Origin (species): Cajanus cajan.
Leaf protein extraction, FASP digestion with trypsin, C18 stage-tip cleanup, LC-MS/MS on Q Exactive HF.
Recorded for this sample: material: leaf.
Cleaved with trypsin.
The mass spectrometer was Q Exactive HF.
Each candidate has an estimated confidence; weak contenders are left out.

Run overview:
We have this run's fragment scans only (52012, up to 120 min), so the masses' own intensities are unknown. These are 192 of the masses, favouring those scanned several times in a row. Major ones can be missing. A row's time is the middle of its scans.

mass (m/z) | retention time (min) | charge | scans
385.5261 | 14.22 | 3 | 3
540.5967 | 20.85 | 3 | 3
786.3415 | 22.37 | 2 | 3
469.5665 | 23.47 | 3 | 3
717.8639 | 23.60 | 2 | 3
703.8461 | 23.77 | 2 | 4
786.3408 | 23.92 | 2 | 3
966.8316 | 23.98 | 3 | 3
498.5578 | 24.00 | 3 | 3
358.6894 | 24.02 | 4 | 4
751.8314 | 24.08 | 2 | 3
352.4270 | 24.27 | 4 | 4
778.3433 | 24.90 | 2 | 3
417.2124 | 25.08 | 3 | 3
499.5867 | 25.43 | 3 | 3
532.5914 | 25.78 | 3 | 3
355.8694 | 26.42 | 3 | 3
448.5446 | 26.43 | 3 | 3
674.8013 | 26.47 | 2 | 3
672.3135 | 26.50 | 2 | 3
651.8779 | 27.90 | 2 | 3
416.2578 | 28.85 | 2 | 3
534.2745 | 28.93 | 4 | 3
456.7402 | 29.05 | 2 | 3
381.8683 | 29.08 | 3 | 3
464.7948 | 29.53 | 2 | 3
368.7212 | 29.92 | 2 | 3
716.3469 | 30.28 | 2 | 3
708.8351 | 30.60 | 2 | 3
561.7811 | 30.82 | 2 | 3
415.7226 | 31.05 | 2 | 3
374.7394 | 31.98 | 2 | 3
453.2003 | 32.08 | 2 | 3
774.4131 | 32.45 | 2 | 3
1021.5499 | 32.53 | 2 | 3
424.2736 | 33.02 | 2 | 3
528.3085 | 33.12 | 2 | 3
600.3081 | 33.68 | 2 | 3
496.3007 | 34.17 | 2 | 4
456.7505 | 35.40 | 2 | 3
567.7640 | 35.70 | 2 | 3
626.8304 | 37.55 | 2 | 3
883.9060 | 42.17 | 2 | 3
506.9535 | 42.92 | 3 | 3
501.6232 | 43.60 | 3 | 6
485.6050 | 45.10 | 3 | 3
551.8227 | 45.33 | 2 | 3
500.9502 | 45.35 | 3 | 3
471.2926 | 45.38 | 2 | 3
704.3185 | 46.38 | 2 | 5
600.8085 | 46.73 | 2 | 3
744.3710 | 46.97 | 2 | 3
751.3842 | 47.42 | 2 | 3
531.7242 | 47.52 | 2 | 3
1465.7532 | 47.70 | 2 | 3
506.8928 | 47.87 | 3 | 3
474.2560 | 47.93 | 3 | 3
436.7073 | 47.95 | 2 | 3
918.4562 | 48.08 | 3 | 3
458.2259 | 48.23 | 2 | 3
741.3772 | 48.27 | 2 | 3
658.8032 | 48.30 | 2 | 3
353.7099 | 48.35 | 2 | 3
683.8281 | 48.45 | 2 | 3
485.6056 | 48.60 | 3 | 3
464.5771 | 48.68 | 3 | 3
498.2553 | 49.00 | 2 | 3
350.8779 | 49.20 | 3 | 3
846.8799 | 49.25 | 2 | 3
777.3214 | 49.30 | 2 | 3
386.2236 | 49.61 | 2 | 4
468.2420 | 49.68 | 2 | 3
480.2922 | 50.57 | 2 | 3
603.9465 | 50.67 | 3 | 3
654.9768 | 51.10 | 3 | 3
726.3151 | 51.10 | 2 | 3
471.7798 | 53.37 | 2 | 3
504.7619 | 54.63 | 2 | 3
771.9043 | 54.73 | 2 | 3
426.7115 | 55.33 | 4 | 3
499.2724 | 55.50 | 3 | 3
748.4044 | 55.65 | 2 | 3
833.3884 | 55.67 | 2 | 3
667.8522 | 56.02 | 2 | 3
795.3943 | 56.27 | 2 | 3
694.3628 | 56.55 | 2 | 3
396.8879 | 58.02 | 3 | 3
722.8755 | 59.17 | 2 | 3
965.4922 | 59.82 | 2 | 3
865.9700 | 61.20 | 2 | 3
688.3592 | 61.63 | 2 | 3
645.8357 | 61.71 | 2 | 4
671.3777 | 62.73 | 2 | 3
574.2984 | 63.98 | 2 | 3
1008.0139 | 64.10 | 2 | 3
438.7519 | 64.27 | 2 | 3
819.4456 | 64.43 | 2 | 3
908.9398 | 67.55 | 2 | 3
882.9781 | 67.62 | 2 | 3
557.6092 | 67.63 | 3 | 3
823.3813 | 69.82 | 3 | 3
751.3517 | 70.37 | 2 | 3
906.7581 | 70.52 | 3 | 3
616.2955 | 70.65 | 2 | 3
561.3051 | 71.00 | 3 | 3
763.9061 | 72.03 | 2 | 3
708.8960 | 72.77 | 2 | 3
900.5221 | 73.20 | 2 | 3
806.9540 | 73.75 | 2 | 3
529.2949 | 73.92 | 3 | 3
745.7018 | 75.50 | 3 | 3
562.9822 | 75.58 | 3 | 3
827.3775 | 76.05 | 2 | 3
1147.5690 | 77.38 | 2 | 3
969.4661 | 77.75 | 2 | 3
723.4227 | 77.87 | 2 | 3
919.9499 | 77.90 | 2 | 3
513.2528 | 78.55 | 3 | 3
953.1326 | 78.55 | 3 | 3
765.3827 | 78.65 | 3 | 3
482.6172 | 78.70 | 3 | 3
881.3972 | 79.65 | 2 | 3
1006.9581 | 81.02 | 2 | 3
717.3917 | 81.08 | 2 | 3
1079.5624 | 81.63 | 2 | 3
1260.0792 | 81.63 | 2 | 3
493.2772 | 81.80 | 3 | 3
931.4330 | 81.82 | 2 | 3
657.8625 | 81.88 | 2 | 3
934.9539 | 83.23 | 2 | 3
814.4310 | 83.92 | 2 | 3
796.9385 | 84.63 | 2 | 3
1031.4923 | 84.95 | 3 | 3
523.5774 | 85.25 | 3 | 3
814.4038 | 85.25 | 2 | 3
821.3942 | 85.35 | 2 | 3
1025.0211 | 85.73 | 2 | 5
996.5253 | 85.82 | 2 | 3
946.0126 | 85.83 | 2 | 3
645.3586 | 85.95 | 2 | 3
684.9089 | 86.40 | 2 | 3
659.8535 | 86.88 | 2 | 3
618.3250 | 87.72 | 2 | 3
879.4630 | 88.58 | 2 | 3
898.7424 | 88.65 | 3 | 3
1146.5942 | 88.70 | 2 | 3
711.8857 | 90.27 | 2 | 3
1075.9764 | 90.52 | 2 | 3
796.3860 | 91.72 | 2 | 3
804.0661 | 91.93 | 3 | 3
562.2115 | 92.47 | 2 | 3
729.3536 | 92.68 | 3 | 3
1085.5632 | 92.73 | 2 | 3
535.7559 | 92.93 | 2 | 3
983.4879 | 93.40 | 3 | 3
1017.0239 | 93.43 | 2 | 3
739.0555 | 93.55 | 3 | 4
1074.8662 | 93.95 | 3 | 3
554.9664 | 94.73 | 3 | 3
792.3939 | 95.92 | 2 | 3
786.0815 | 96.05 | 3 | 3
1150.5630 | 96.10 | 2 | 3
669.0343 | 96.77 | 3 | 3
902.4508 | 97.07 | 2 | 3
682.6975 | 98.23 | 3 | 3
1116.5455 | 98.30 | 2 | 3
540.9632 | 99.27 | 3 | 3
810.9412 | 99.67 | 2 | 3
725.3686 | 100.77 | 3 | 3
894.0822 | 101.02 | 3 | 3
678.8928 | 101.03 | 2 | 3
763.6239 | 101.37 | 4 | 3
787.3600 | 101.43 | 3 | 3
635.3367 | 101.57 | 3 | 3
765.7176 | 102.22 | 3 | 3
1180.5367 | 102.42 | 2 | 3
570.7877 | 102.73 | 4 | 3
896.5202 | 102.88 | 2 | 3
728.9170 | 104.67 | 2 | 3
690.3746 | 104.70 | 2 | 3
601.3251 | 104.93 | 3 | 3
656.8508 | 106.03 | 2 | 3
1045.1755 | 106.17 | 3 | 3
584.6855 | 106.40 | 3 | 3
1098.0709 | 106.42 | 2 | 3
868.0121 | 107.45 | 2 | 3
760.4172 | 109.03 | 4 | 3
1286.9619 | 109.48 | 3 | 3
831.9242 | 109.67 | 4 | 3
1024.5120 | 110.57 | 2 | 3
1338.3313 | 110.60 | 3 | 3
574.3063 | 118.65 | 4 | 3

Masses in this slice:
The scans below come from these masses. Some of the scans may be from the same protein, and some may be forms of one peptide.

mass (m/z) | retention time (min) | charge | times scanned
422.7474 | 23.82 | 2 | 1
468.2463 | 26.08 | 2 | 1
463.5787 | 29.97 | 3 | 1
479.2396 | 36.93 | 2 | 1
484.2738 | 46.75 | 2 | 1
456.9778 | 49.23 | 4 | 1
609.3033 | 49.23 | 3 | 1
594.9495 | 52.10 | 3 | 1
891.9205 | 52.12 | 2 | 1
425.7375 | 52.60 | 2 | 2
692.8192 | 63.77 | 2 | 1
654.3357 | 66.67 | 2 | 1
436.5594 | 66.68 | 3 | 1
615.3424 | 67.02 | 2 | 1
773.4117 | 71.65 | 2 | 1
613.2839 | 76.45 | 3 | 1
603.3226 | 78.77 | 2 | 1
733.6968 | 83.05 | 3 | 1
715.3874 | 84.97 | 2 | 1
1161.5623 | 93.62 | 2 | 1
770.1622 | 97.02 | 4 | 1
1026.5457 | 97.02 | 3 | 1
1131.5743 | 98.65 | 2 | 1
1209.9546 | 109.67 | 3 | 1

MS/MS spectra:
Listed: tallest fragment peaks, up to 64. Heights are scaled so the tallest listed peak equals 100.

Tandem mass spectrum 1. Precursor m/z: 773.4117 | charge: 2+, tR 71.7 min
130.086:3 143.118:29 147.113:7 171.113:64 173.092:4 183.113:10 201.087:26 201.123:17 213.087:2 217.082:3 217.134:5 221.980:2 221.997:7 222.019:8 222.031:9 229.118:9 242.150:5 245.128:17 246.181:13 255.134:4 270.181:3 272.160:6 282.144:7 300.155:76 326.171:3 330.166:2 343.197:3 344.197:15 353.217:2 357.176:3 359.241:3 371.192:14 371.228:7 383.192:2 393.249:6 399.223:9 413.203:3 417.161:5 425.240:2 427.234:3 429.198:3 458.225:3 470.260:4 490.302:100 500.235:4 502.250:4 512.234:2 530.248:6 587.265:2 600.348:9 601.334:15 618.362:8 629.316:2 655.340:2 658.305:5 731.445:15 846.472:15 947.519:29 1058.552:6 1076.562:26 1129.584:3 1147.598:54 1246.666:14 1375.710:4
Interpreted peaks: y1 = 147.113; y2 = 246.181; y3 = 393.249; y4 = 490.302; y5 = 618.362; y6 = 731.445; y7 = 846.472; y8 = 947.519; y9 = 1076.562; y10 = 1147.598; y11 = 1246.666; y12 = 1375.710; b2 = 171.113; b3 = 300.155; b4 = 399.223; b5 = 470.260; y1-NH3 = 130.086; y5-NH3 = 601.334; y9-H2O = 1058.552; y10-H2O = 1129.584; b3-H2O = 282.144; a2 = 143.118; a3 = 272.160; a4 = 371.228; internal-AE-CO = 173.092; internal-AE = 201.087; internal-EV-CO = 201.123; internal-TD = 217.082; internal-PF-CO = 217.134; internal-EV = 229.118; internal-IQ = 242.150; internal-PF = 245.128; internal-TDI = 330.166; internal-PFV = 344.197; internal-DIQ = 357.176; internal-AEVA = 371.192; internal-AETD = 417.161; internal-EVAE = 429.198; internal-TDIQ = 458.225
ID: VAEVAETDIQPFVK (0.99)

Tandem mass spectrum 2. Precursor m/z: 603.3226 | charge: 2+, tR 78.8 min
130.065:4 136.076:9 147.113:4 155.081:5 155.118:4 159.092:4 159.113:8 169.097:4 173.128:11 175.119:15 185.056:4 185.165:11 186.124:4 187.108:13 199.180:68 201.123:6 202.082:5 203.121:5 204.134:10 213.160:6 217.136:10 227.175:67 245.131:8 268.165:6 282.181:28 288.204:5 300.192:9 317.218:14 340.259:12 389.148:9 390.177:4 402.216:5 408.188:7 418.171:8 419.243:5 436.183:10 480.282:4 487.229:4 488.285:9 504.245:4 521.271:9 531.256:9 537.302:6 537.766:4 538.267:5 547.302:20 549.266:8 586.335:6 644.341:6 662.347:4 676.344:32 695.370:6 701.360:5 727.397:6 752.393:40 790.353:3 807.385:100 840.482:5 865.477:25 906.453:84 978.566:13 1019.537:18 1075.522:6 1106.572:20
Interpreted peaks: y1 = 175.119; y2 = 288.204; y3 = 419.243; y4 = 547.302; y5 = 676.344; y6 = 807.385; y7 = 906.453; y8 = 1019.537; y9 = 1106.572; b2 = 187.108; b3 = 300.192; y3-NH3 = 402.216; y6-NH3 = 790.353; b2-H2O = 169.097; b3-H2O = 282.181; a2 = 159.113; internal-SI-CO = 173.128; internal-IV-CO = 185.165; internal-SI = 201.123; internal-IV = 213.160; internal-ML-CO = 217.136; internal-ML = 245.131; internal-MEQ = 389.148
ID: VSIVMEQMLR (0.99)
Another precursor seems to contribute: ILIIGGTGYIGK (2+, m/z 602.87): y1 = 147.113; y2 = 204.134; b2 = 227.175; y3 = 317.218; b3 = 340.259; y4 = 480.282; y5 = 537.302; y7 = 695.370; y8 = 752.393; y9 = 865.477; y10 = 978.566

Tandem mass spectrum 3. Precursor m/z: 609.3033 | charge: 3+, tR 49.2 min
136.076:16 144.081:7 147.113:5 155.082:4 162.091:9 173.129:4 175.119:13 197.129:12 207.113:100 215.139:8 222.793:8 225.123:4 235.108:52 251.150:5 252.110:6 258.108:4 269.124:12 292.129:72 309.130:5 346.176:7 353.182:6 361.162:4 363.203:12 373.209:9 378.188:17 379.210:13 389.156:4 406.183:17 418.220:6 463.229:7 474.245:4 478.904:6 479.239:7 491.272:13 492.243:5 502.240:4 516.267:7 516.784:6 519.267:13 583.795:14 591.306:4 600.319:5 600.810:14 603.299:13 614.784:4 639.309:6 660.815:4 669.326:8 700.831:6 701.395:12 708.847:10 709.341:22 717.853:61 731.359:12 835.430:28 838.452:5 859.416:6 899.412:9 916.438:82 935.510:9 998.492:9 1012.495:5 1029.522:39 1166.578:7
Interpreted peaks: y1 = 175.119; y3 = 379.210; y4 = 516.267; y5 = 603.299; y6 = 731.359; y7 = 859.416; y8 = 916.438; y9 = 1029.522; y10 = 1166.578; y10(2+) = 583.795; y12(2+) = 669.326; y13(2+) = 717.853; b2 = 235.108; b3 = 292.129; y8-NH3 = 899.412; y9-NH3 = 1012.495; y12-NH3(2+) = 660.815; y13-H2O(2+) = 708.847; y13-NH3(2+) = 709.341; a2 = 207.113; internal-PG = 155.082; internal-VP = 197.129; internal-HL = 251.150; internal-NH = 252.110; internal-PGN = 269.124; internal-GNH = 309.130; internal-PGNH = 406.183; internal-PGNHL = 519.267
ID: SFGVPGNHLGQQSHGFR as its M+1 isotope (0.99)

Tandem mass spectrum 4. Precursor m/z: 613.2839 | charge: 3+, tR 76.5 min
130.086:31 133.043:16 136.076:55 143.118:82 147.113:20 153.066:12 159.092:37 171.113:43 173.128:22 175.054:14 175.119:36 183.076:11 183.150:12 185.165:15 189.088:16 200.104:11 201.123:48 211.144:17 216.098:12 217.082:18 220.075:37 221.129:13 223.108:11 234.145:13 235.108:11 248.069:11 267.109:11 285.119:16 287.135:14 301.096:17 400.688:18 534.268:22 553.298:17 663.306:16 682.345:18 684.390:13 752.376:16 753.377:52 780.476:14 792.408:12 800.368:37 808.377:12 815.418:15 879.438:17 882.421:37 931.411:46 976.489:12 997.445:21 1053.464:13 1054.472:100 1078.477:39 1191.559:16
Interpreted peaks: y1 = 147.113; y2 = 234.145; y4 = 534.268; y5 = 663.306; y6 = 800.368; y6(2+) = 400.688; y7 = 931.411; y8 = 1078.477; y9 = 1191.559; b2 = 248.069; y1-NH3 = 130.086; b3-H2O = 301.096; a1 = 133.043; a2 = 220.075; internal-SAQ = 287.135; imm W = 159.092
ID: C[+57.0215]SAQSLLFMHENWSK (0.99)

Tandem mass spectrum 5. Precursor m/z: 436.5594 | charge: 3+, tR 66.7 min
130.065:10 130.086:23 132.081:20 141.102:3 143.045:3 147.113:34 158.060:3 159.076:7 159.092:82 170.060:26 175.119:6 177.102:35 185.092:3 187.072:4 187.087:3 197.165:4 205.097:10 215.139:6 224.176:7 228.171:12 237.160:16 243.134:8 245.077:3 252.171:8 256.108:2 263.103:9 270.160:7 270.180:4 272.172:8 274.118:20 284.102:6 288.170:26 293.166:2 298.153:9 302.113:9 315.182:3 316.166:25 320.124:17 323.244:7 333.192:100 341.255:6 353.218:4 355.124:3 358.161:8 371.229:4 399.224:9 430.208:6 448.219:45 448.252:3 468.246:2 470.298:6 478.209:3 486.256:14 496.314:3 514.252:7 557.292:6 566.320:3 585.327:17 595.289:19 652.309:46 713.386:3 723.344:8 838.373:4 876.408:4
Interpreted peaks: y1 = 147.113; y2 = 333.192; y3 = 448.219; y4 = 595.289; y5 = 652.309; y6 = 723.344; y7 = 838.373; b2 = 228.171; b3 = 341.255; b4 = 470.298; b5 = 585.327; b5(2+) = 293.166; b7 = 713.386; y1-NH3 = 130.086; y2-H2O = 315.182; y2-NH3 = 316.166; y3-H2O = 430.208; b3-H2O = 323.244; internal-DA-CO = 159.076; internal-GF-CO = 177.102; internal-DA = 187.072; internal-GF = 205.097; internal-LE-CO = 215.139; internal-LE = 243.134; internal-ED = 245.077; internal-FD = 263.103; internal-DW-CO = 274.118; internal-DW = 302.113; internal-GFD = 320.124; internal-KLE-H2O = 353.218; internal-LED = 358.161; internal-KLE = 371.229; internal-KLED = 486.256; imm W = 159.092
ID: VKLEDAGFDWK (0.99)

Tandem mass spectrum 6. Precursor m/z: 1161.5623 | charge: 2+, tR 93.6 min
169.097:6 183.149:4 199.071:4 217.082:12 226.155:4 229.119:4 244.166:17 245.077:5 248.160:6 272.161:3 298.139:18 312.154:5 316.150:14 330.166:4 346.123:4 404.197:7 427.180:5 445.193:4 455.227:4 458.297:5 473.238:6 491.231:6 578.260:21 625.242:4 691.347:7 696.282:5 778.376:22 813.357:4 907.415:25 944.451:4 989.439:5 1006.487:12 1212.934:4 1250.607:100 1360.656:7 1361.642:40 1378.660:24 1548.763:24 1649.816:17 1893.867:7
Interpreted peaks: y2 = 244.166; y3 = 404.197; y4 = 491.231; y5 = 578.260; y6 = 691.347; y7 = 778.376; y8 = 907.415; y9 = 1006.487; y11 = 1250.607; y12 = 1378.660; y14 = 1548.763; y15 = 1649.816; y17 = 1893.867; b3 = 316.150; b9 = 944.451; y2-H2O = 226.155; y12-H2O = 1360.656; y12-NH3 = 1361.642; b2-H2O = 169.097; b3-H2O = 298.139; b8-H2O = 813.357; internal-SE-H2O = 199.071; internal-SE = 217.082; internal-ID = 229.119; internal-DE = 245.077; internal-TGI = 272.161; internal-SEI-H2O = 312.154; internal-SEI = 330.166; internal-DET = 346.123; internal-SEID = 445.193; internal-PFVE = 473.238
ID: VSEIDETGIQPFVESLSSC[+57.0215]PK (0.99)

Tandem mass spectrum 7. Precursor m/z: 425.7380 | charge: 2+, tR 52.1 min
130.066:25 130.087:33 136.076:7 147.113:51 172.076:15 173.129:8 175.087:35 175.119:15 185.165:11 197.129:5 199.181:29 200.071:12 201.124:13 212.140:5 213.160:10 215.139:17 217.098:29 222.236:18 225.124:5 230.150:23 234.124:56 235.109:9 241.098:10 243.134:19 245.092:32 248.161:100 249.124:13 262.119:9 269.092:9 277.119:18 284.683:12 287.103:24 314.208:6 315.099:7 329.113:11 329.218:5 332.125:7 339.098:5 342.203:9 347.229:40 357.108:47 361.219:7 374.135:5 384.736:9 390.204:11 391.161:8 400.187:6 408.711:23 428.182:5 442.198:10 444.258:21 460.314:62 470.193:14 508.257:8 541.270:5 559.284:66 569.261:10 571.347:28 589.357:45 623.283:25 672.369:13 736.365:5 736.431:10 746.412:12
Interpreted peaks: y1 = 147.113; y2 = 248.161; y3 = 347.229; y4 = 460.314; y5 = 589.357; y6 = 736.431; b2 = 262.119; b3 = 391.161; y1-NH3 = 130.087; y2-H2O = 230.150; y3-H2O = 329.218; y5-H2O = 571.347; b2-NH3 = 245.092; b3-NH3 = 374.135; a2 = 234.124; internal-VT-CO = 173.129; internal-LV-CO = 185.165; internal-VT = 201.124; internal-LV = 213.160; internal-EL-CO = 215.139; internal-EL-H2O = 225.124; internal-EL = 243.134; internal-FE-CO = 249.124; internal-FE = 277.119; internal-LVT = 314.208; internal-ELV = 342.203; internal-FEL = 390.204
ID: NFELVTK (0.99)

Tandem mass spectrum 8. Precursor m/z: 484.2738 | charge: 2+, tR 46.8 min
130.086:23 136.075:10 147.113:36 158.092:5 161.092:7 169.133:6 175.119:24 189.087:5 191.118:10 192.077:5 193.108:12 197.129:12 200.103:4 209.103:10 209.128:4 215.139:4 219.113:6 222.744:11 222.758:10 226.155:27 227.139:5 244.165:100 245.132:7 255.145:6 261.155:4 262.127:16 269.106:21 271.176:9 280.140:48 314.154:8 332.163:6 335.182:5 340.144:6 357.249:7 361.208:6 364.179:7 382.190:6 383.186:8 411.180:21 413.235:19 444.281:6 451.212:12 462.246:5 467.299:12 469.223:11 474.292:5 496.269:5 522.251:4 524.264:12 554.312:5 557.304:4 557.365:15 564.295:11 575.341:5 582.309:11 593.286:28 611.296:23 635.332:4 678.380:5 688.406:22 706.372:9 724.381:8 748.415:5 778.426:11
Interpreted peaks: y1 = 147.113; y2 = 244.165; y3 = 357.249; y4 = 444.281; y5 = 557.365; y6 = 688.406; y7(2+) = 413.235; b3 = 280.140; b4 = 411.180; b5 = 524.264; b6 = 611.296; b7 = 724.381; y1-NH3 = 130.086; y2-H2O = 226.155; y2-NH3 = 227.139; b3-H2O = 262.127; b6-H2O = 593.286; b7-H2O = 706.372; a4 = 383.186; a5 = 496.269; internal-AH = 209.103; internal-ML = 245.132; internal-HM = 269.106; internal-MLS-H2O = 314.154; internal-MLS = 332.163; internal-AHM = 340.144; internal-HML = 382.190; internal-HMLS = 469.223
ID: AAHMLSLPK (0.99)

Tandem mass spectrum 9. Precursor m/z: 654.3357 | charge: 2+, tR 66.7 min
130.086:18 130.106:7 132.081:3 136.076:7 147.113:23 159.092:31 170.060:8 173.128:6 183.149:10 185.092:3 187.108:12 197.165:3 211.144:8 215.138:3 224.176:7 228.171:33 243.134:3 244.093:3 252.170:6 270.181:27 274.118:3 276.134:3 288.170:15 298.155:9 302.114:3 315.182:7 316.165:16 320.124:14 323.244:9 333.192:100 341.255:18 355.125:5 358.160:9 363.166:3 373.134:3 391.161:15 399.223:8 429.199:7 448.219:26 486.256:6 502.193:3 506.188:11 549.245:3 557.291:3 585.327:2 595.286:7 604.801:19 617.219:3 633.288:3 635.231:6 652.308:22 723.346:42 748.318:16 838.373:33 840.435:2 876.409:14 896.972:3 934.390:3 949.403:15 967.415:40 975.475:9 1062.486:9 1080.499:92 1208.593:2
Same neutral mass as scan 5, in a different charge state and at about the same time. Shared peaks include scan 5's b5, y1, y2, y3, y4, y5, y6 and y7.
Interpreted peaks: y1 = 147.113; y2 = 333.192; y3 = 448.219; y4 = 595.286; y5 = 652.308; y6 = 723.346; y7 = 838.373; y8 = 967.415; y9 = 1080.499; y10 = 1208.593; y10(2+) = 604.801; b2 = 228.171; b3 = 341.255; b5 = 585.327; b9 = 975.475; y1-NH3 = 130.086; y2-H2O = 315.182; y2-NH3 = 316.165; y8-H2O = 949.403; y9-H2O = 1062.486; b2-NH3 = 211.144; b3-H2O = 323.244; internal-LE-CO = 215.138; internal-LE = 243.134; internal-DAG = 244.093; internal-DW-CO = 274.118; internal-AGF = 276.134; internal-DW = 302.114; internal-GFD = 320.124; internal-LED = 358.160; internal-EDAG = 373.134; internal-DAGF = 391.161; internal-LEDA = 429.199; internal-KLED = 486.256; imm W = 159.092
ID: VKLEDAGFDWK (0.99)

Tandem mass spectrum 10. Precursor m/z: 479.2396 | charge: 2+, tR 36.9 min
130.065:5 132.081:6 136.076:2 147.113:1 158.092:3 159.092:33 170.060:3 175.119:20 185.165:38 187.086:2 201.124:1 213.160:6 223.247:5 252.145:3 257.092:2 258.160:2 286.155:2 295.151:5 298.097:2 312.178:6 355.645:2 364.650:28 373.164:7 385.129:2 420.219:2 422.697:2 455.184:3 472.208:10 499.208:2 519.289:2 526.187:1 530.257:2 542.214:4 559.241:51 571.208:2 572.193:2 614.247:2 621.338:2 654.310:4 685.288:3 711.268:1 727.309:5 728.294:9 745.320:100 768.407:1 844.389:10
Interpreted peaks: y1 = 175.119; y2 = 312.178; y3 = 472.208; y4 = 559.241; y5 = 745.320; y5(2+) = 373.164; y6 = 844.389; y6(2+) = 422.697; b2 = 213.160; y1-NH3 = 158.092; y2-NH3 = 295.151; y3-NH3 = 455.184; y4-NH3 = 542.214; y5-H2O = 727.309; y5-NH3 = 728.294; y5-NH3(2+) = 364.650; a2 = 185.165; internal-VW-CO = 258.160; internal-VW = 286.155; internal-C[+57.0215]H = 298.097; internal-SC[+57.0215]H = 385.129; internal-WSC[+57.0215]H = 571.208; imm W = 159.092
ID: LVWSC[+57.0215]HR (0.99)

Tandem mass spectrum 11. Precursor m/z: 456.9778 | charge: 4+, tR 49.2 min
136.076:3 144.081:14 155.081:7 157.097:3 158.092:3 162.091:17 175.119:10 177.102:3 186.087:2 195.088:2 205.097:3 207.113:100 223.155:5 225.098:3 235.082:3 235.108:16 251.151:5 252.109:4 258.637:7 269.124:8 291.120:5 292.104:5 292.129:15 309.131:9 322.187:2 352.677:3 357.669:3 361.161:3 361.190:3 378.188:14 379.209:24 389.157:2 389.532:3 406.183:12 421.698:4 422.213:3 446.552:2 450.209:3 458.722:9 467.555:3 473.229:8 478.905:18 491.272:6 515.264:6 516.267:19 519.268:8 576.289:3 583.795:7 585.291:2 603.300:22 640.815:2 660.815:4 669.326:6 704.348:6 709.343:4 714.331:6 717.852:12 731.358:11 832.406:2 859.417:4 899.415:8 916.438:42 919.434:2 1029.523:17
Interpreted peaks: y1 = 175.119; y2 = 322.187; y3 = 379.209; y4 = 516.267; y4(2+) = 258.637; y5 = 603.300; y6 = 731.358; y7 = 859.417; y8 = 916.438; y8(2+) = 458.722; y9 = 1029.523; y9(2+) = 515.264; y10(2+) = 583.795; y10(3+) = 389.532; y11(2+) = 640.815; y12(2+) = 669.326; y12(3+) = 446.552; y13(2+) = 717.852; y13(3+) = 478.905; b2 = 235.108; b3 = 292.129; y1-NH3 = 158.092; y5-H2O = 585.291; y6-NH3 = 714.331; y6-NH3(2+) = 357.669; y7-NH3(2+) = 421.698; y8-NH3 = 899.415; y8-NH3(2+) = 450.209; y12-NH3(2+) = 660.815; y13-NH3(2+) = 709.343; a2 = 207.113; internal-PG = 155.081; internal-GV = 157.097; internal-FG-CO = 177.102; internal-GQ = 186.087; internal-HG = 195.088; internal-FG = 205.097; internal-HL-CO = 223.155; internal-SH = 225.098; internal-HL = 251.151; internal-NH = 252.109; internal-PGN = 269.124; internal-GNH = 309.131; internal-PGNH = 406.183; internal-GNHL = 422.213; internal-PGNHL = 519.268; internal-PGNHLG = 576.289
ID: SFGVPGNHLGQQSHGFR (0.99)

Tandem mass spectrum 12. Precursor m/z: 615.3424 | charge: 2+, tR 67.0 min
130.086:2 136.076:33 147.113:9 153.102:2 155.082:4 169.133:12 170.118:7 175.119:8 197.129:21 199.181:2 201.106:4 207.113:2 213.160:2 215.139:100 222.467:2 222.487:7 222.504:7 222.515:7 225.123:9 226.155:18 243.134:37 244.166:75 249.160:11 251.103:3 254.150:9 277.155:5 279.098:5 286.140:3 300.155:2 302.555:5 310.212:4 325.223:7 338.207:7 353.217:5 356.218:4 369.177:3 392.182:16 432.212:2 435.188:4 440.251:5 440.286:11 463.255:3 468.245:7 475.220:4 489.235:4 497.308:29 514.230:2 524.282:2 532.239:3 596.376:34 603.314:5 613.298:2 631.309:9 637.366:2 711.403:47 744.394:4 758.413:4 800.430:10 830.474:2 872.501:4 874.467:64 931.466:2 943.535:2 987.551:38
Interpreted peaks: y1 = 147.113; y2 = 244.166; y4 = 440.286; y5 = 497.308; y5(2+) = 249.160; y6 = 596.376; y7 = 711.403; y8 = 874.467; y9 = 987.551; b2 = 243.134; b3 = 356.218; y1-NH3 = 130.086; y2-H2O = 226.155; y3-H2O = 325.223; b2-H2O = 225.123; b3-H2O = 338.207; a2 = 215.139; internal-GP = 155.082; internal-PV-CO = 169.133; internal-PV = 197.129; internal-YD-CO = 251.103; internal-VGP = 254.150; internal-IY = 277.155; internal-YD = 279.098; internal-VGPV = 353.217; internal-DVGP = 369.177; internal-IYD = 392.182; internal-YDVG = 435.188; imm Y = 136.076
ID: EIIYDVGPVPK (0.99)

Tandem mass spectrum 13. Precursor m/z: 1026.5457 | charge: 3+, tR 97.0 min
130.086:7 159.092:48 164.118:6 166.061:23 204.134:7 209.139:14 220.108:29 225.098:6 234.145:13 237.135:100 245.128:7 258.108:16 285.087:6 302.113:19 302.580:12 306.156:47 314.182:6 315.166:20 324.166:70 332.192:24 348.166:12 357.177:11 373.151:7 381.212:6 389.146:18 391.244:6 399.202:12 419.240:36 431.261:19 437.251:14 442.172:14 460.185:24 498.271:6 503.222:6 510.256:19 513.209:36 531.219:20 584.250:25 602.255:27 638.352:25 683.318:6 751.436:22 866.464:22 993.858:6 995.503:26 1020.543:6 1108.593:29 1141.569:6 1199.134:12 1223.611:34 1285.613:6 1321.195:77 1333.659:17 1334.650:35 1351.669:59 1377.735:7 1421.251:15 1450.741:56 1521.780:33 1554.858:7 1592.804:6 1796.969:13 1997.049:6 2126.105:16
Interpreted peaks: y2 = 204.134; y3 = 332.192; y4 = 431.261; y15 = 1554.858; y17 = 1796.969; y19 = 1997.049; y20 = 2126.105; y23(2+) = 1199.134; y25(2+) = 1321.195; y26(2+) = 1377.735; y27(2+) = 1421.251; b2 = 237.135; b3 = 324.166; b4 = 437.251; y1-NH3 = 130.086; y3-H2O = 314.182; y3-NH3 = 315.166; b3-H2O = 306.156; b4-H2O = 419.240; b15-H2O = 1592.804; b19-H2O(2+) = 995.503; a2 = 209.139; p-H2O(3+) = 1020.543; internal-HS = 225.098; internal-PF = 245.128
ID: VHSLPFATVEAEEISGSRPAEVLNLVQGK (0.90)

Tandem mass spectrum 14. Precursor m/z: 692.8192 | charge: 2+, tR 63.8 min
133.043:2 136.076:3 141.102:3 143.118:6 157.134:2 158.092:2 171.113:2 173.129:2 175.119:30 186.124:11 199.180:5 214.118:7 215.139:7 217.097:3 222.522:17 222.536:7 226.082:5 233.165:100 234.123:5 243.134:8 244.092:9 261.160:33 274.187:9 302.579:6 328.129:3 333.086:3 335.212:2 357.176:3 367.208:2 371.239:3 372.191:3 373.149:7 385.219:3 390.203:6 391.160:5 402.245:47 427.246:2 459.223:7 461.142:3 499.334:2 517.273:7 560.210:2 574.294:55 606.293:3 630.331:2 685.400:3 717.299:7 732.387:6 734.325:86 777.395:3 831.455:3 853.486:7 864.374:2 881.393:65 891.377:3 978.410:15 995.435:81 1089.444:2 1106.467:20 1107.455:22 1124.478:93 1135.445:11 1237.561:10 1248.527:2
Interpreted peaks: y1 = 175.119; y2 = 274.187; y3 = 402.245; y4 = 517.273; y5 = 574.294; y6 = 734.325; y7 = 881.393; y8 = 995.435; y9 = 1124.478; y10 = 1237.561; b2 = 261.160; b3 = 390.203; y1-NH3 = 158.092; y3-NH3 = 385.219; y6-NH3 = 717.299; y7-NH3 = 864.374; y8-NH3 = 978.410; y9-H2O = 1106.467; y9-NH3 = 1107.455; b3-H2O = 372.191; a2 = 233.165; internal-LE-CO = 215.139; internal-EN-H2O = 226.082; internal-LE = 243.134; internal-EN = 244.092; internal-C[+57.0215]GD = 333.086; internal-LEN = 357.176; internal-ENF-H2O = 373.149; internal-ENF = 391.160; internal-C[+57.0215]GDQ = 461.142; imm C(cam) = 133.043
ID: FLENFC[+57.0215]GDQVR (0.99)

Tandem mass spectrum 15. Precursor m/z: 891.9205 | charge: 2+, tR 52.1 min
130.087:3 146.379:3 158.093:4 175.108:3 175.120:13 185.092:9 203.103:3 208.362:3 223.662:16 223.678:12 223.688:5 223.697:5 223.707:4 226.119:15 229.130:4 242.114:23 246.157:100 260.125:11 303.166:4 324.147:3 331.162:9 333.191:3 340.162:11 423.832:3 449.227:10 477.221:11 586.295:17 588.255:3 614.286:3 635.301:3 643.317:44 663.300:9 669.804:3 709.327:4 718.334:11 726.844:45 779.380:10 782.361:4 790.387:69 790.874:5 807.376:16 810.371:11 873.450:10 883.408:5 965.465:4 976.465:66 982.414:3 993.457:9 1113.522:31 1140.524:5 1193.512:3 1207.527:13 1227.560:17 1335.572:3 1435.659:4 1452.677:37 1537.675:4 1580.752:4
Interpreted peaks: y1 = 175.120; y2 = 246.157; y6 = 586.295; y7 = 643.317; y8 = 790.387; y9 = 976.465; y10 = 1113.522; y11 = 1227.560; y11(2+) = 614.286; y13 = 1452.677; y13(2+) = 726.844; y15 = 1580.752; y15(2+) = 790.874; b2 = 203.103; b3 = 260.125; b4 = 331.162; b8 = 807.376; b9 = 993.457; b10 = 1140.524; b15 = 1537.675; y1-NH3 = 158.093; y2-NH3 = 229.130; y12-NH3(2+) = 669.804; y13-NH3 = 1435.659; y13-NH3(2+) = 718.334; y15-NH3(2+) = 782.361; b2-H2O = 185.092; b3-H2O = 242.114; a2 = 175.108; a4 = 303.166; a8 = 779.380; a9 = 965.465; p-NH3(2+) = 883.408; internal-PQ = 226.119; internal-HW = 324.147; internal-PQN = 340.162; internal-PQNH = 477.221; internal-PQNHW = 663.300; internal-PQNHWF = 810.371
ID: TTGAPQNHWFGPAGDAR (0.99)

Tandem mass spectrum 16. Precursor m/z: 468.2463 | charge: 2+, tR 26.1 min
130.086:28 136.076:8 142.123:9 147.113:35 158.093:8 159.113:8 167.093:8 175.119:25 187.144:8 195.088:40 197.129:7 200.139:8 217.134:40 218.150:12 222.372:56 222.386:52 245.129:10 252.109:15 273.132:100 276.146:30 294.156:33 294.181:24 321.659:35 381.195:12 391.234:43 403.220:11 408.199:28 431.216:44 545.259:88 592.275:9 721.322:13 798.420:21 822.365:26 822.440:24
Interpreted peaks: y1 = 147.113; y2 = 294.181; y3 = 391.234; y7 = 798.420; b2 = 195.088; b3 = 294.156; b4 = 431.216; b5 = 545.259; b5(2+) = 273.132; b6(2+) = 321.659; y1-NH3 = 130.086; b3-H2O = 276.146; a2 = 167.093; a4 = 403.220; internal-PF-CO = 217.134; internal-PF = 245.129; internal-HN = 252.109; internal-GVHN = 408.199
ID: HGVHNPFK (0.99)

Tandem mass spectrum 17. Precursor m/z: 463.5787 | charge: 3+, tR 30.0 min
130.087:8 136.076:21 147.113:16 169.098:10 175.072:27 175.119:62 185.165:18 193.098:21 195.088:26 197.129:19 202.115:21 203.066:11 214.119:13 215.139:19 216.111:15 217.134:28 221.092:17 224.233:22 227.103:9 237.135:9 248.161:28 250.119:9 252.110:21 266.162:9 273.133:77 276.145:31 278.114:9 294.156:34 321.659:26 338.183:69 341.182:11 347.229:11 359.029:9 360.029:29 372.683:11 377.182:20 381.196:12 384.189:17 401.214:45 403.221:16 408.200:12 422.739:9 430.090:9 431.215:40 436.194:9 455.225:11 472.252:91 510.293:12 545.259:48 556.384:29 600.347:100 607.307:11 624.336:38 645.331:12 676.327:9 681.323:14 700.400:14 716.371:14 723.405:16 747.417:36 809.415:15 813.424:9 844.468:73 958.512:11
Compared with scan 16, the neutral mass is about 453.24 Da heavier. Shared peaks include scan 16's b2, b3, b4, b5, b5(2+) and b6(2+). Moved by the same mass: scan 16's y1 to 600.347 (y5 here), y2 to 747.417 (y6 here), y3 to 844.468 (y7 here).
Interpreted peaks: y1 = 175.119; y3 = 401.214; y4 = 472.252; y5 = 600.347; y6 = 747.417; y7 = 844.468; y7(2+) = 422.739; y8 = 958.512; b2 = 195.088; b3 = 294.156; b4 = 431.215; b4(2+) = 216.111; b5 = 545.259; b5(2+) = 273.133; b6(2+) = 321.659; y3-NH3 = 384.189; y4-NH3 = 455.225; b3-H2O = 276.145; a3 = 266.162; a4 = 403.221; internal-AP = 169.098; internal-PE = 227.103; internal-VH = 237.135; internal-HN = 252.110; internal-GVHN = 408.200
ID: HGVHNPFKAPER (0.99)

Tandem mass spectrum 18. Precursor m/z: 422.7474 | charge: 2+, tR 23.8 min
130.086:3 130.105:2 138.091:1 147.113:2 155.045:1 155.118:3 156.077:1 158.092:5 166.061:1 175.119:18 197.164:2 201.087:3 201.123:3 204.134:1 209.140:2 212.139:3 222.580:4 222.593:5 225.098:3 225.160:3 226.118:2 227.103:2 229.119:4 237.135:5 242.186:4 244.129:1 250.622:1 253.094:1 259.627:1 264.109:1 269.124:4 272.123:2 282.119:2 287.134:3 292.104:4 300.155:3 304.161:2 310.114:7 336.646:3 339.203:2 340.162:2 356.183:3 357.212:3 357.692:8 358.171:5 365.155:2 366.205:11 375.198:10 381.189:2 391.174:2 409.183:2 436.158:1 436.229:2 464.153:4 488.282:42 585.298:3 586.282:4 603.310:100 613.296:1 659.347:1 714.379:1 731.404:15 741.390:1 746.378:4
Interpreted peaks: y1 = 175.119; y2 = 304.161; y3 = 375.198; y4 = 488.282; y5 = 603.310; y6 = 731.404; y6(2+) = 366.205; b2 = 242.186; b3 = 357.212; y1-NH3 = 158.092; y2-NH3 = 287.134; y3-NH3 = 358.171; y5-H2O = 585.298; y5-NH3 = 586.282; y6-NH3 = 714.379; y6-NH3(2+) = 357.692; b2-NH3 = 225.160; b3-H2O = 339.203; internal-AE = 201.087; internal-DL-CO = 201.123; internal-DL = 229.119; internal-KD = 244.129; internal-DLA = 300.155
ID: LKDLAER (0.65); alternatively LKDIAER (0.30)

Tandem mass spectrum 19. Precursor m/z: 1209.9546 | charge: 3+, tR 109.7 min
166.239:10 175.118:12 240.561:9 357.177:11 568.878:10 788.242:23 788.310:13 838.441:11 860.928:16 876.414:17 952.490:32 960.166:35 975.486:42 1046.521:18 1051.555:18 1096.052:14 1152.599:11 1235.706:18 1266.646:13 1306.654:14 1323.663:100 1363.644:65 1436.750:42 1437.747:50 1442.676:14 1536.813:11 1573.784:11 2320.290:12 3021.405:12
Interpreted peaks: y1 = 175.118; y8 = 838.441; y9 = 952.490; y10 = 1051.555; y11 = 1152.599; y12 = 1266.646; y13 = 1323.663; y14 = 1436.750; b8 = 876.414; b9 = 975.486; b13 = 1363.644; b15 = 1573.784; b16(2+) = 860.928; y13-NH3 = 1306.654; y28-H2O(2+) = 1437.747; b14-H2O = 1442.676; internal-QEV = 357.177
ID: MHNHLTAAVVSSDPLFLQEVIGNTVNGTTYAGLR as its M+2 isotope (0.80); alternatively MHNHLTAAVVSSDPLFLQ[+0.9840]EVIGNTVNGTTYAGLR as its M+1 isotope (0.10)

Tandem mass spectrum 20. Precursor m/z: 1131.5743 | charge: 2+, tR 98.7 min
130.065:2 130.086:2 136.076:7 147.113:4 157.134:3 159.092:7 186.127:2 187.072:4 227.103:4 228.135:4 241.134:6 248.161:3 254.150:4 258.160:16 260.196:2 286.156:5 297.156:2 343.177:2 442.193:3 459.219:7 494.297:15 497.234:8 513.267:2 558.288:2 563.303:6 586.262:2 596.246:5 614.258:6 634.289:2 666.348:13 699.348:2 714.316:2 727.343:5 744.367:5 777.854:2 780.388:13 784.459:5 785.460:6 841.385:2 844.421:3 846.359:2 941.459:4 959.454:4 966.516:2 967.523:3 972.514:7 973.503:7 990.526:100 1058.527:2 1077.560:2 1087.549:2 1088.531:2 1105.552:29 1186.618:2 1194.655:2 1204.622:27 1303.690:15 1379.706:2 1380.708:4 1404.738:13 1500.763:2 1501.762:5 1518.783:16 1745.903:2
Interpreted peaks: y1 = 147.113; y2 = 260.196; y4 = 494.297; y6 = 666.348; y7 = 780.388; y9 = 990.526; y10 = 1105.552; y11 = 1204.622; y12 = 1303.690; y13 = 1404.738; y14 = 1518.783; y16 = 1745.903; b2 = 286.156; b3 = 343.177; b7 = 744.367; b9 = 959.454; b10 = 1058.527; y1-NH3 = 130.086; y9-H2O = 972.514; y9-NH3 = 973.503; y10-H2O = 1087.549; y10-NH3 = 1088.531; y11-H2O = 1186.618; y14-H2O = 1500.763; y14-NH3 = 1501.762; b6-NH3 = 614.258; b7-NH3 = 727.343; b8-NH3 = 841.385; a2 = 258.160; internal-NL = 228.135; internal-PLNGD = 497.234; imm W = 159.092
ID: WVGSSNLNTVVDPLNGDSFIK (0.99)

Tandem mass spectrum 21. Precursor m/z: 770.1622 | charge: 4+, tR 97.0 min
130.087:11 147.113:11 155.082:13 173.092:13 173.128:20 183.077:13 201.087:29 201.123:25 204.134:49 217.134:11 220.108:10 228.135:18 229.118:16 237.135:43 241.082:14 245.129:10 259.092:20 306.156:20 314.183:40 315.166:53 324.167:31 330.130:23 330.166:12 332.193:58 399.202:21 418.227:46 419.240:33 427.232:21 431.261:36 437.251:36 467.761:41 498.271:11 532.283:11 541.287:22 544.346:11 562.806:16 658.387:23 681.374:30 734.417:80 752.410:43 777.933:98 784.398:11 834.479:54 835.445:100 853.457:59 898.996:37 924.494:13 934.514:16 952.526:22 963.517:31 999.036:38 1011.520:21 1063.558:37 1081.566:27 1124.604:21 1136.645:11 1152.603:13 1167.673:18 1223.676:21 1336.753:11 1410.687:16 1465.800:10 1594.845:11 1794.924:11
The same neutral mass as scan 13, at another charge and at about the same time. Shared peaks include scan 13's b2, b3, b4, y2, y3 and y4.
Interpreted peaks: y1 = 147.113; y2 = 204.134; y3 = 332.193; y4 = 431.261; y5 = 544.346; y6 = 658.387; y11 = 1167.673; y14(2+) = 734.417; y15(2+) = 777.933; y16(2+) = 834.479; y17(2+) = 898.996; y18(2+) = 963.517; y19(2+) = 999.036; y20(2+) = 1063.558; b2 = 237.135; b3 = 324.167; b4 = 437.251; b6 = 681.374; b7 = 752.410; b8 = 853.457; b8(2+) = 427.232; b9 = 952.526; b10 = 1081.566; b10(2+) = 541.287; b11 = 1152.603; b13 = 1410.687; y1-NH3 = 130.087; y3-H2O = 314.183; y3-NH3 = 315.166; b3-H2O = 306.156; b4-H2O = 419.240; b8-H2O = 835.445; b8-H2O(2+) = 418.227; b9-H2O = 934.514; b9-H2O(2+) = 467.761; b10-H2O(2+) = 532.283; a11 = 1124.604; internal-AT-H2O = 155.082; internal-AT = 173.092; internal-SL-CO = 173.128; internal-EA-H2O = 183.077; internal-EA = 201.087; internal-SL = 201.123; internal-PF-CO = 217.134; internal-LN = 228.135; internal-VE = 229.118; internal-EE-H2O = 241.082; internal-PF = 245.129; internal-EE = 259.092; internal-EAE = 330.130; internal-TVE = 330.166
ID: VHSLPFATVEAEEISGSRPAEVLNLVQGK (0.99)

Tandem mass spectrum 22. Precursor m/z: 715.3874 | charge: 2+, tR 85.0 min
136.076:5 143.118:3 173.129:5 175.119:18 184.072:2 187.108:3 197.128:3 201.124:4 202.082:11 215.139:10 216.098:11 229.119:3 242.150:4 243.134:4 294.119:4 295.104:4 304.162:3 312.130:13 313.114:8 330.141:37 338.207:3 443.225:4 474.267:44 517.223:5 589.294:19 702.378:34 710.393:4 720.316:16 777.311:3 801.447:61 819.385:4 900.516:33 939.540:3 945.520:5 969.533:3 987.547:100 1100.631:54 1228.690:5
Interpreted peaks: y1 = 175.119; y2 = 304.162; y4 = 474.267; y5 = 589.294; y6 = 702.378; y7 = 801.447; y8 = 900.516; y9 = 987.547; y10 = 1100.631; y11 = 1228.690; b2 = 202.082; b3 = 330.141; b4 = 443.225; y9-H2O = 969.533; b2-H2O = 184.072; b3-H2O = 312.130; b3-NH3 = 313.114; internal-LS-CO = 173.129; internal-SV = 187.108; internal-LS = 201.124; internal-SQ = 216.098; internal-LD = 229.119; internal-QL = 242.150
ID: NSQLSVVLDAVER (0.99)

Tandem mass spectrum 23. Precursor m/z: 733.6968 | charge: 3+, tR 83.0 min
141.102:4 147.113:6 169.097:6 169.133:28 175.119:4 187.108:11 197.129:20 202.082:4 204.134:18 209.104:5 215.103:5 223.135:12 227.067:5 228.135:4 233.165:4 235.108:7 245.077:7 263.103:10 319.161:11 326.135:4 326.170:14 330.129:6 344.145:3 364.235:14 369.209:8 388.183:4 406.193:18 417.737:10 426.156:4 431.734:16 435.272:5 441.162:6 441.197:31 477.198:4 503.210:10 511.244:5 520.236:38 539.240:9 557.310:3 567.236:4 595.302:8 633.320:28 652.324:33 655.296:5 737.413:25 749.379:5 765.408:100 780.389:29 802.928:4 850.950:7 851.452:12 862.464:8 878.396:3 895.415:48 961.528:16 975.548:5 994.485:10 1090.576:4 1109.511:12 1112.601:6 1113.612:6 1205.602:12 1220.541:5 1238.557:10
Interpreted peaks: y1 = 147.113; y2 = 204.134; y3 = 319.161; y4 = 406.193; y5 = 520.236; y6 = 633.320; y7 = 780.389; y8 = 895.415; y9 = 994.485; y10 = 1109.511; y11 = 1238.557; b3 = 364.235; b4 = 435.272; b5 = 595.302; b6 = 652.324; b7 = 765.408; b8 = 862.464; b8(2+) = 431.734; b9 = 961.528; b10 = 1090.576; b11 = 1205.602; y2-NH3 = 187.108; y4-H2O = 388.183; y5-NH3 = 503.210; y8-NH3 = 878.396; y11-H2O = 1220.541; a7 = 737.413; internal-PV-CO = 169.133; internal-PV = 197.129; internal-NS = 202.082; internal-HA = 209.104; internal-DV = 215.103; internal-ED-H2O = 227.067; internal-IN = 228.135; internal-DF-CO = 235.108; internal-ED = 245.077; internal-DF = 263.103; internal-VED-H2O = 326.135; internal-PVE = 326.170; internal-DVD = 330.129; internal-VED = 344.145; internal-HAC[+57.0215]G = 426.156; internal-PVED = 441.197; internal-DVDF = 477.198; internal-PVEDVD = 655.296
ID: LLHAC[+57.0215]GLPVEDVDFINSDGK (0.99)

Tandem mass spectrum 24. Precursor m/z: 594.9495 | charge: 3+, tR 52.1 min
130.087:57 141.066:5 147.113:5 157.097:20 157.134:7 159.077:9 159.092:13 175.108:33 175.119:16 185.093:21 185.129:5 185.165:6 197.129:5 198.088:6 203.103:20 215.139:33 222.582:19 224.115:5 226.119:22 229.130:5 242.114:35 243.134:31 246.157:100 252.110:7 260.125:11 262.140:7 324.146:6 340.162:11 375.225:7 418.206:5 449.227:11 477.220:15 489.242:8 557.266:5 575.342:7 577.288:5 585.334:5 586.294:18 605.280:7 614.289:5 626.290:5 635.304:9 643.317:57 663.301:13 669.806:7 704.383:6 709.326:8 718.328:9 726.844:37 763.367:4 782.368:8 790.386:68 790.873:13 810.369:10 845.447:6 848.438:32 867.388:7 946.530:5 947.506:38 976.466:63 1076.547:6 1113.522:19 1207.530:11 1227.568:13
Same neutral mass as scan 15, at another charge and at about the same time. Recurring here: scan 15's y7, y8, y9, y10, y11, y11(2+), y13(2+) and y15(2+).
Interpreted peaks: y1 = 175.119; y2 = 246.157; y4 = 418.206; y5 = 489.242; y6 = 586.294; y7 = 643.317; y8 = 790.386; y9 = 976.466; y10 = 1113.522; y10(2+) = 557.266; y11 = 1227.568; y11(2+) = 614.289; y13(2+) = 726.844; y15(2+) = 790.873; b2 = 203.103; b3 = 260.125; y2-NH3 = 229.130; y7-NH3 = 626.290; y11-H2O(2+) = 605.280; y12-NH3(2+) = 669.806; y13-NH3(2+) = 718.328; b2-H2O = 185.093; b3-H2O = 242.114; a2 = 175.108; internal-TG-H2O = 141.066; internal-TG = 159.077; internal-NH-CO = 224.115; internal-PQ = 226.119; internal-NH = 252.110; internal-HW = 324.146; internal-PQN = 340.162; internal-PQNH = 477.220; internal-PQNHW = 663.301; internal-PQNHWF = 810.369; imm W = 159.092
ID: TTGAPQNHWFGPAGDAR (0.99)

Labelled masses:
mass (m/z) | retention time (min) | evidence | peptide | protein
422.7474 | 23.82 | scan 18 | LKDLAER (I or L uncertain) | Aldehyde dehydrogenase (A0A151SKZ4) (or a close relative)
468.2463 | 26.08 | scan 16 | HGVHNPFK | Aldehyde dehydrogenase (A0A151SKZ4)
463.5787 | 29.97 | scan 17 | HGVHNPFKAPER | Aldehyde dehydrogenase (A0A151SKZ4)
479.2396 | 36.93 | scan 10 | LVWSC[+57.0215]HR | Aldehyde dehydrogenase (A0A151SKZ4)
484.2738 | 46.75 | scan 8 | AAHMLSLPK | Aldehyde dehydrogenase (A0A151SKZ4)
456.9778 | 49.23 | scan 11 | SFGVPGNHLGQQSHGFR | Aldehyde dehydrogenase (A0A151SKZ4)
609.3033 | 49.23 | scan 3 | SFGVPGNHLGQQSHGFR as its M+1 isotope | Aldehyde dehydrogenase (A0A151SKZ4)
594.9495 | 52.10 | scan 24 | TTGAPQNHWFGPAGDAR | Aldehyde dehydrogenase (A0A151SKZ4)
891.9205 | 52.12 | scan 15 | TTGAPQNHWFGPAGDAR | Aldehyde dehydrogenase (A0A151SKZ4)
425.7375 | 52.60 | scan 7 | NFELVTK | Aldehyde dehydrogenase (A0A151SKZ4)
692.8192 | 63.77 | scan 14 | FLENFC[+57.0215]GDQVR | Aldehyde dehydrogenase (A0A151SKZ4)
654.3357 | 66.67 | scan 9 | VKLEDAGFDWK | Aldehyde dehydrogenase (A0A151SKZ4)
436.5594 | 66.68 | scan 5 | VKLEDAGFDWK | Aldehyde dehydrogenase (A0A151SKZ4)
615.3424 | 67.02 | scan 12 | EIIYDVGPVPK | Aldehyde dehydrogenase (A0A151SKZ4)
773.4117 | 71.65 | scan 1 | VAEVAETDIQPFVK | a variant or close relative of Aldehyde dehydrogenase (A0A151SKZ4)
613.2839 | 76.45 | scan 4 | C[+57.0215]SAQSLLFMHENWSK | Aldehyde dehydrogenase (A0A151SKZ4)
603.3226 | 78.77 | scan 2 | VSIVMEQMLR | Aldehyde dehydrogenase (A0A151SKZ4)
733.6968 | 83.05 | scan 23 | LLHAC[+57.0215]GLPVEDVDFINSDGK | Aldehyde dehydrogenase (A0A151SKZ4)
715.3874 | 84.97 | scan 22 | NSQLSVVLDAVER | Aldehyde dehydrogenase (A0A151SKZ4)
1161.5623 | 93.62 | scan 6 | VSEIDETGIQPFVESLSSC[+57.0215]PK | Aldehyde dehydrogenase (A0A151SKZ4)
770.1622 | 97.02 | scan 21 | VHSLPFATVEAEEISGSRPAEVLNLVQGK | a variant or close relative of Aldehyde dehydrogenase (A0A151SKZ4)
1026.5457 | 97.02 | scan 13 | VHSLPFATVEAEEISGSRPAEVLNLVQGK | a variant or close relative of Aldehyde dehydrogenase (A0A151SKZ4)
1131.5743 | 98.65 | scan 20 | WVGSSNLNTVVDPLNGDSFIK | a variant or close relative of Aldehyde dehydrogenase (A0A151SKZ4)
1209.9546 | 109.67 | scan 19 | MHNHLTAAVVSSDPLFLQEVIGNTVNGTTYAGLR as its M+2 isotope (uncertain) | Aldehyde dehydrogenase (A0A151SKZ4)

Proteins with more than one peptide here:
- Scans 1, 2, 3, 4, 5, 6, 7, 8, 9, 10, 11, 12, 13, 14, 15, 16, 17, 18, 19, 20, 21, 22, 23 and 24: 20 peptides of Aldehyde dehydrogenase (KK1_001718, A0A151SKZ4) or of its close relatives.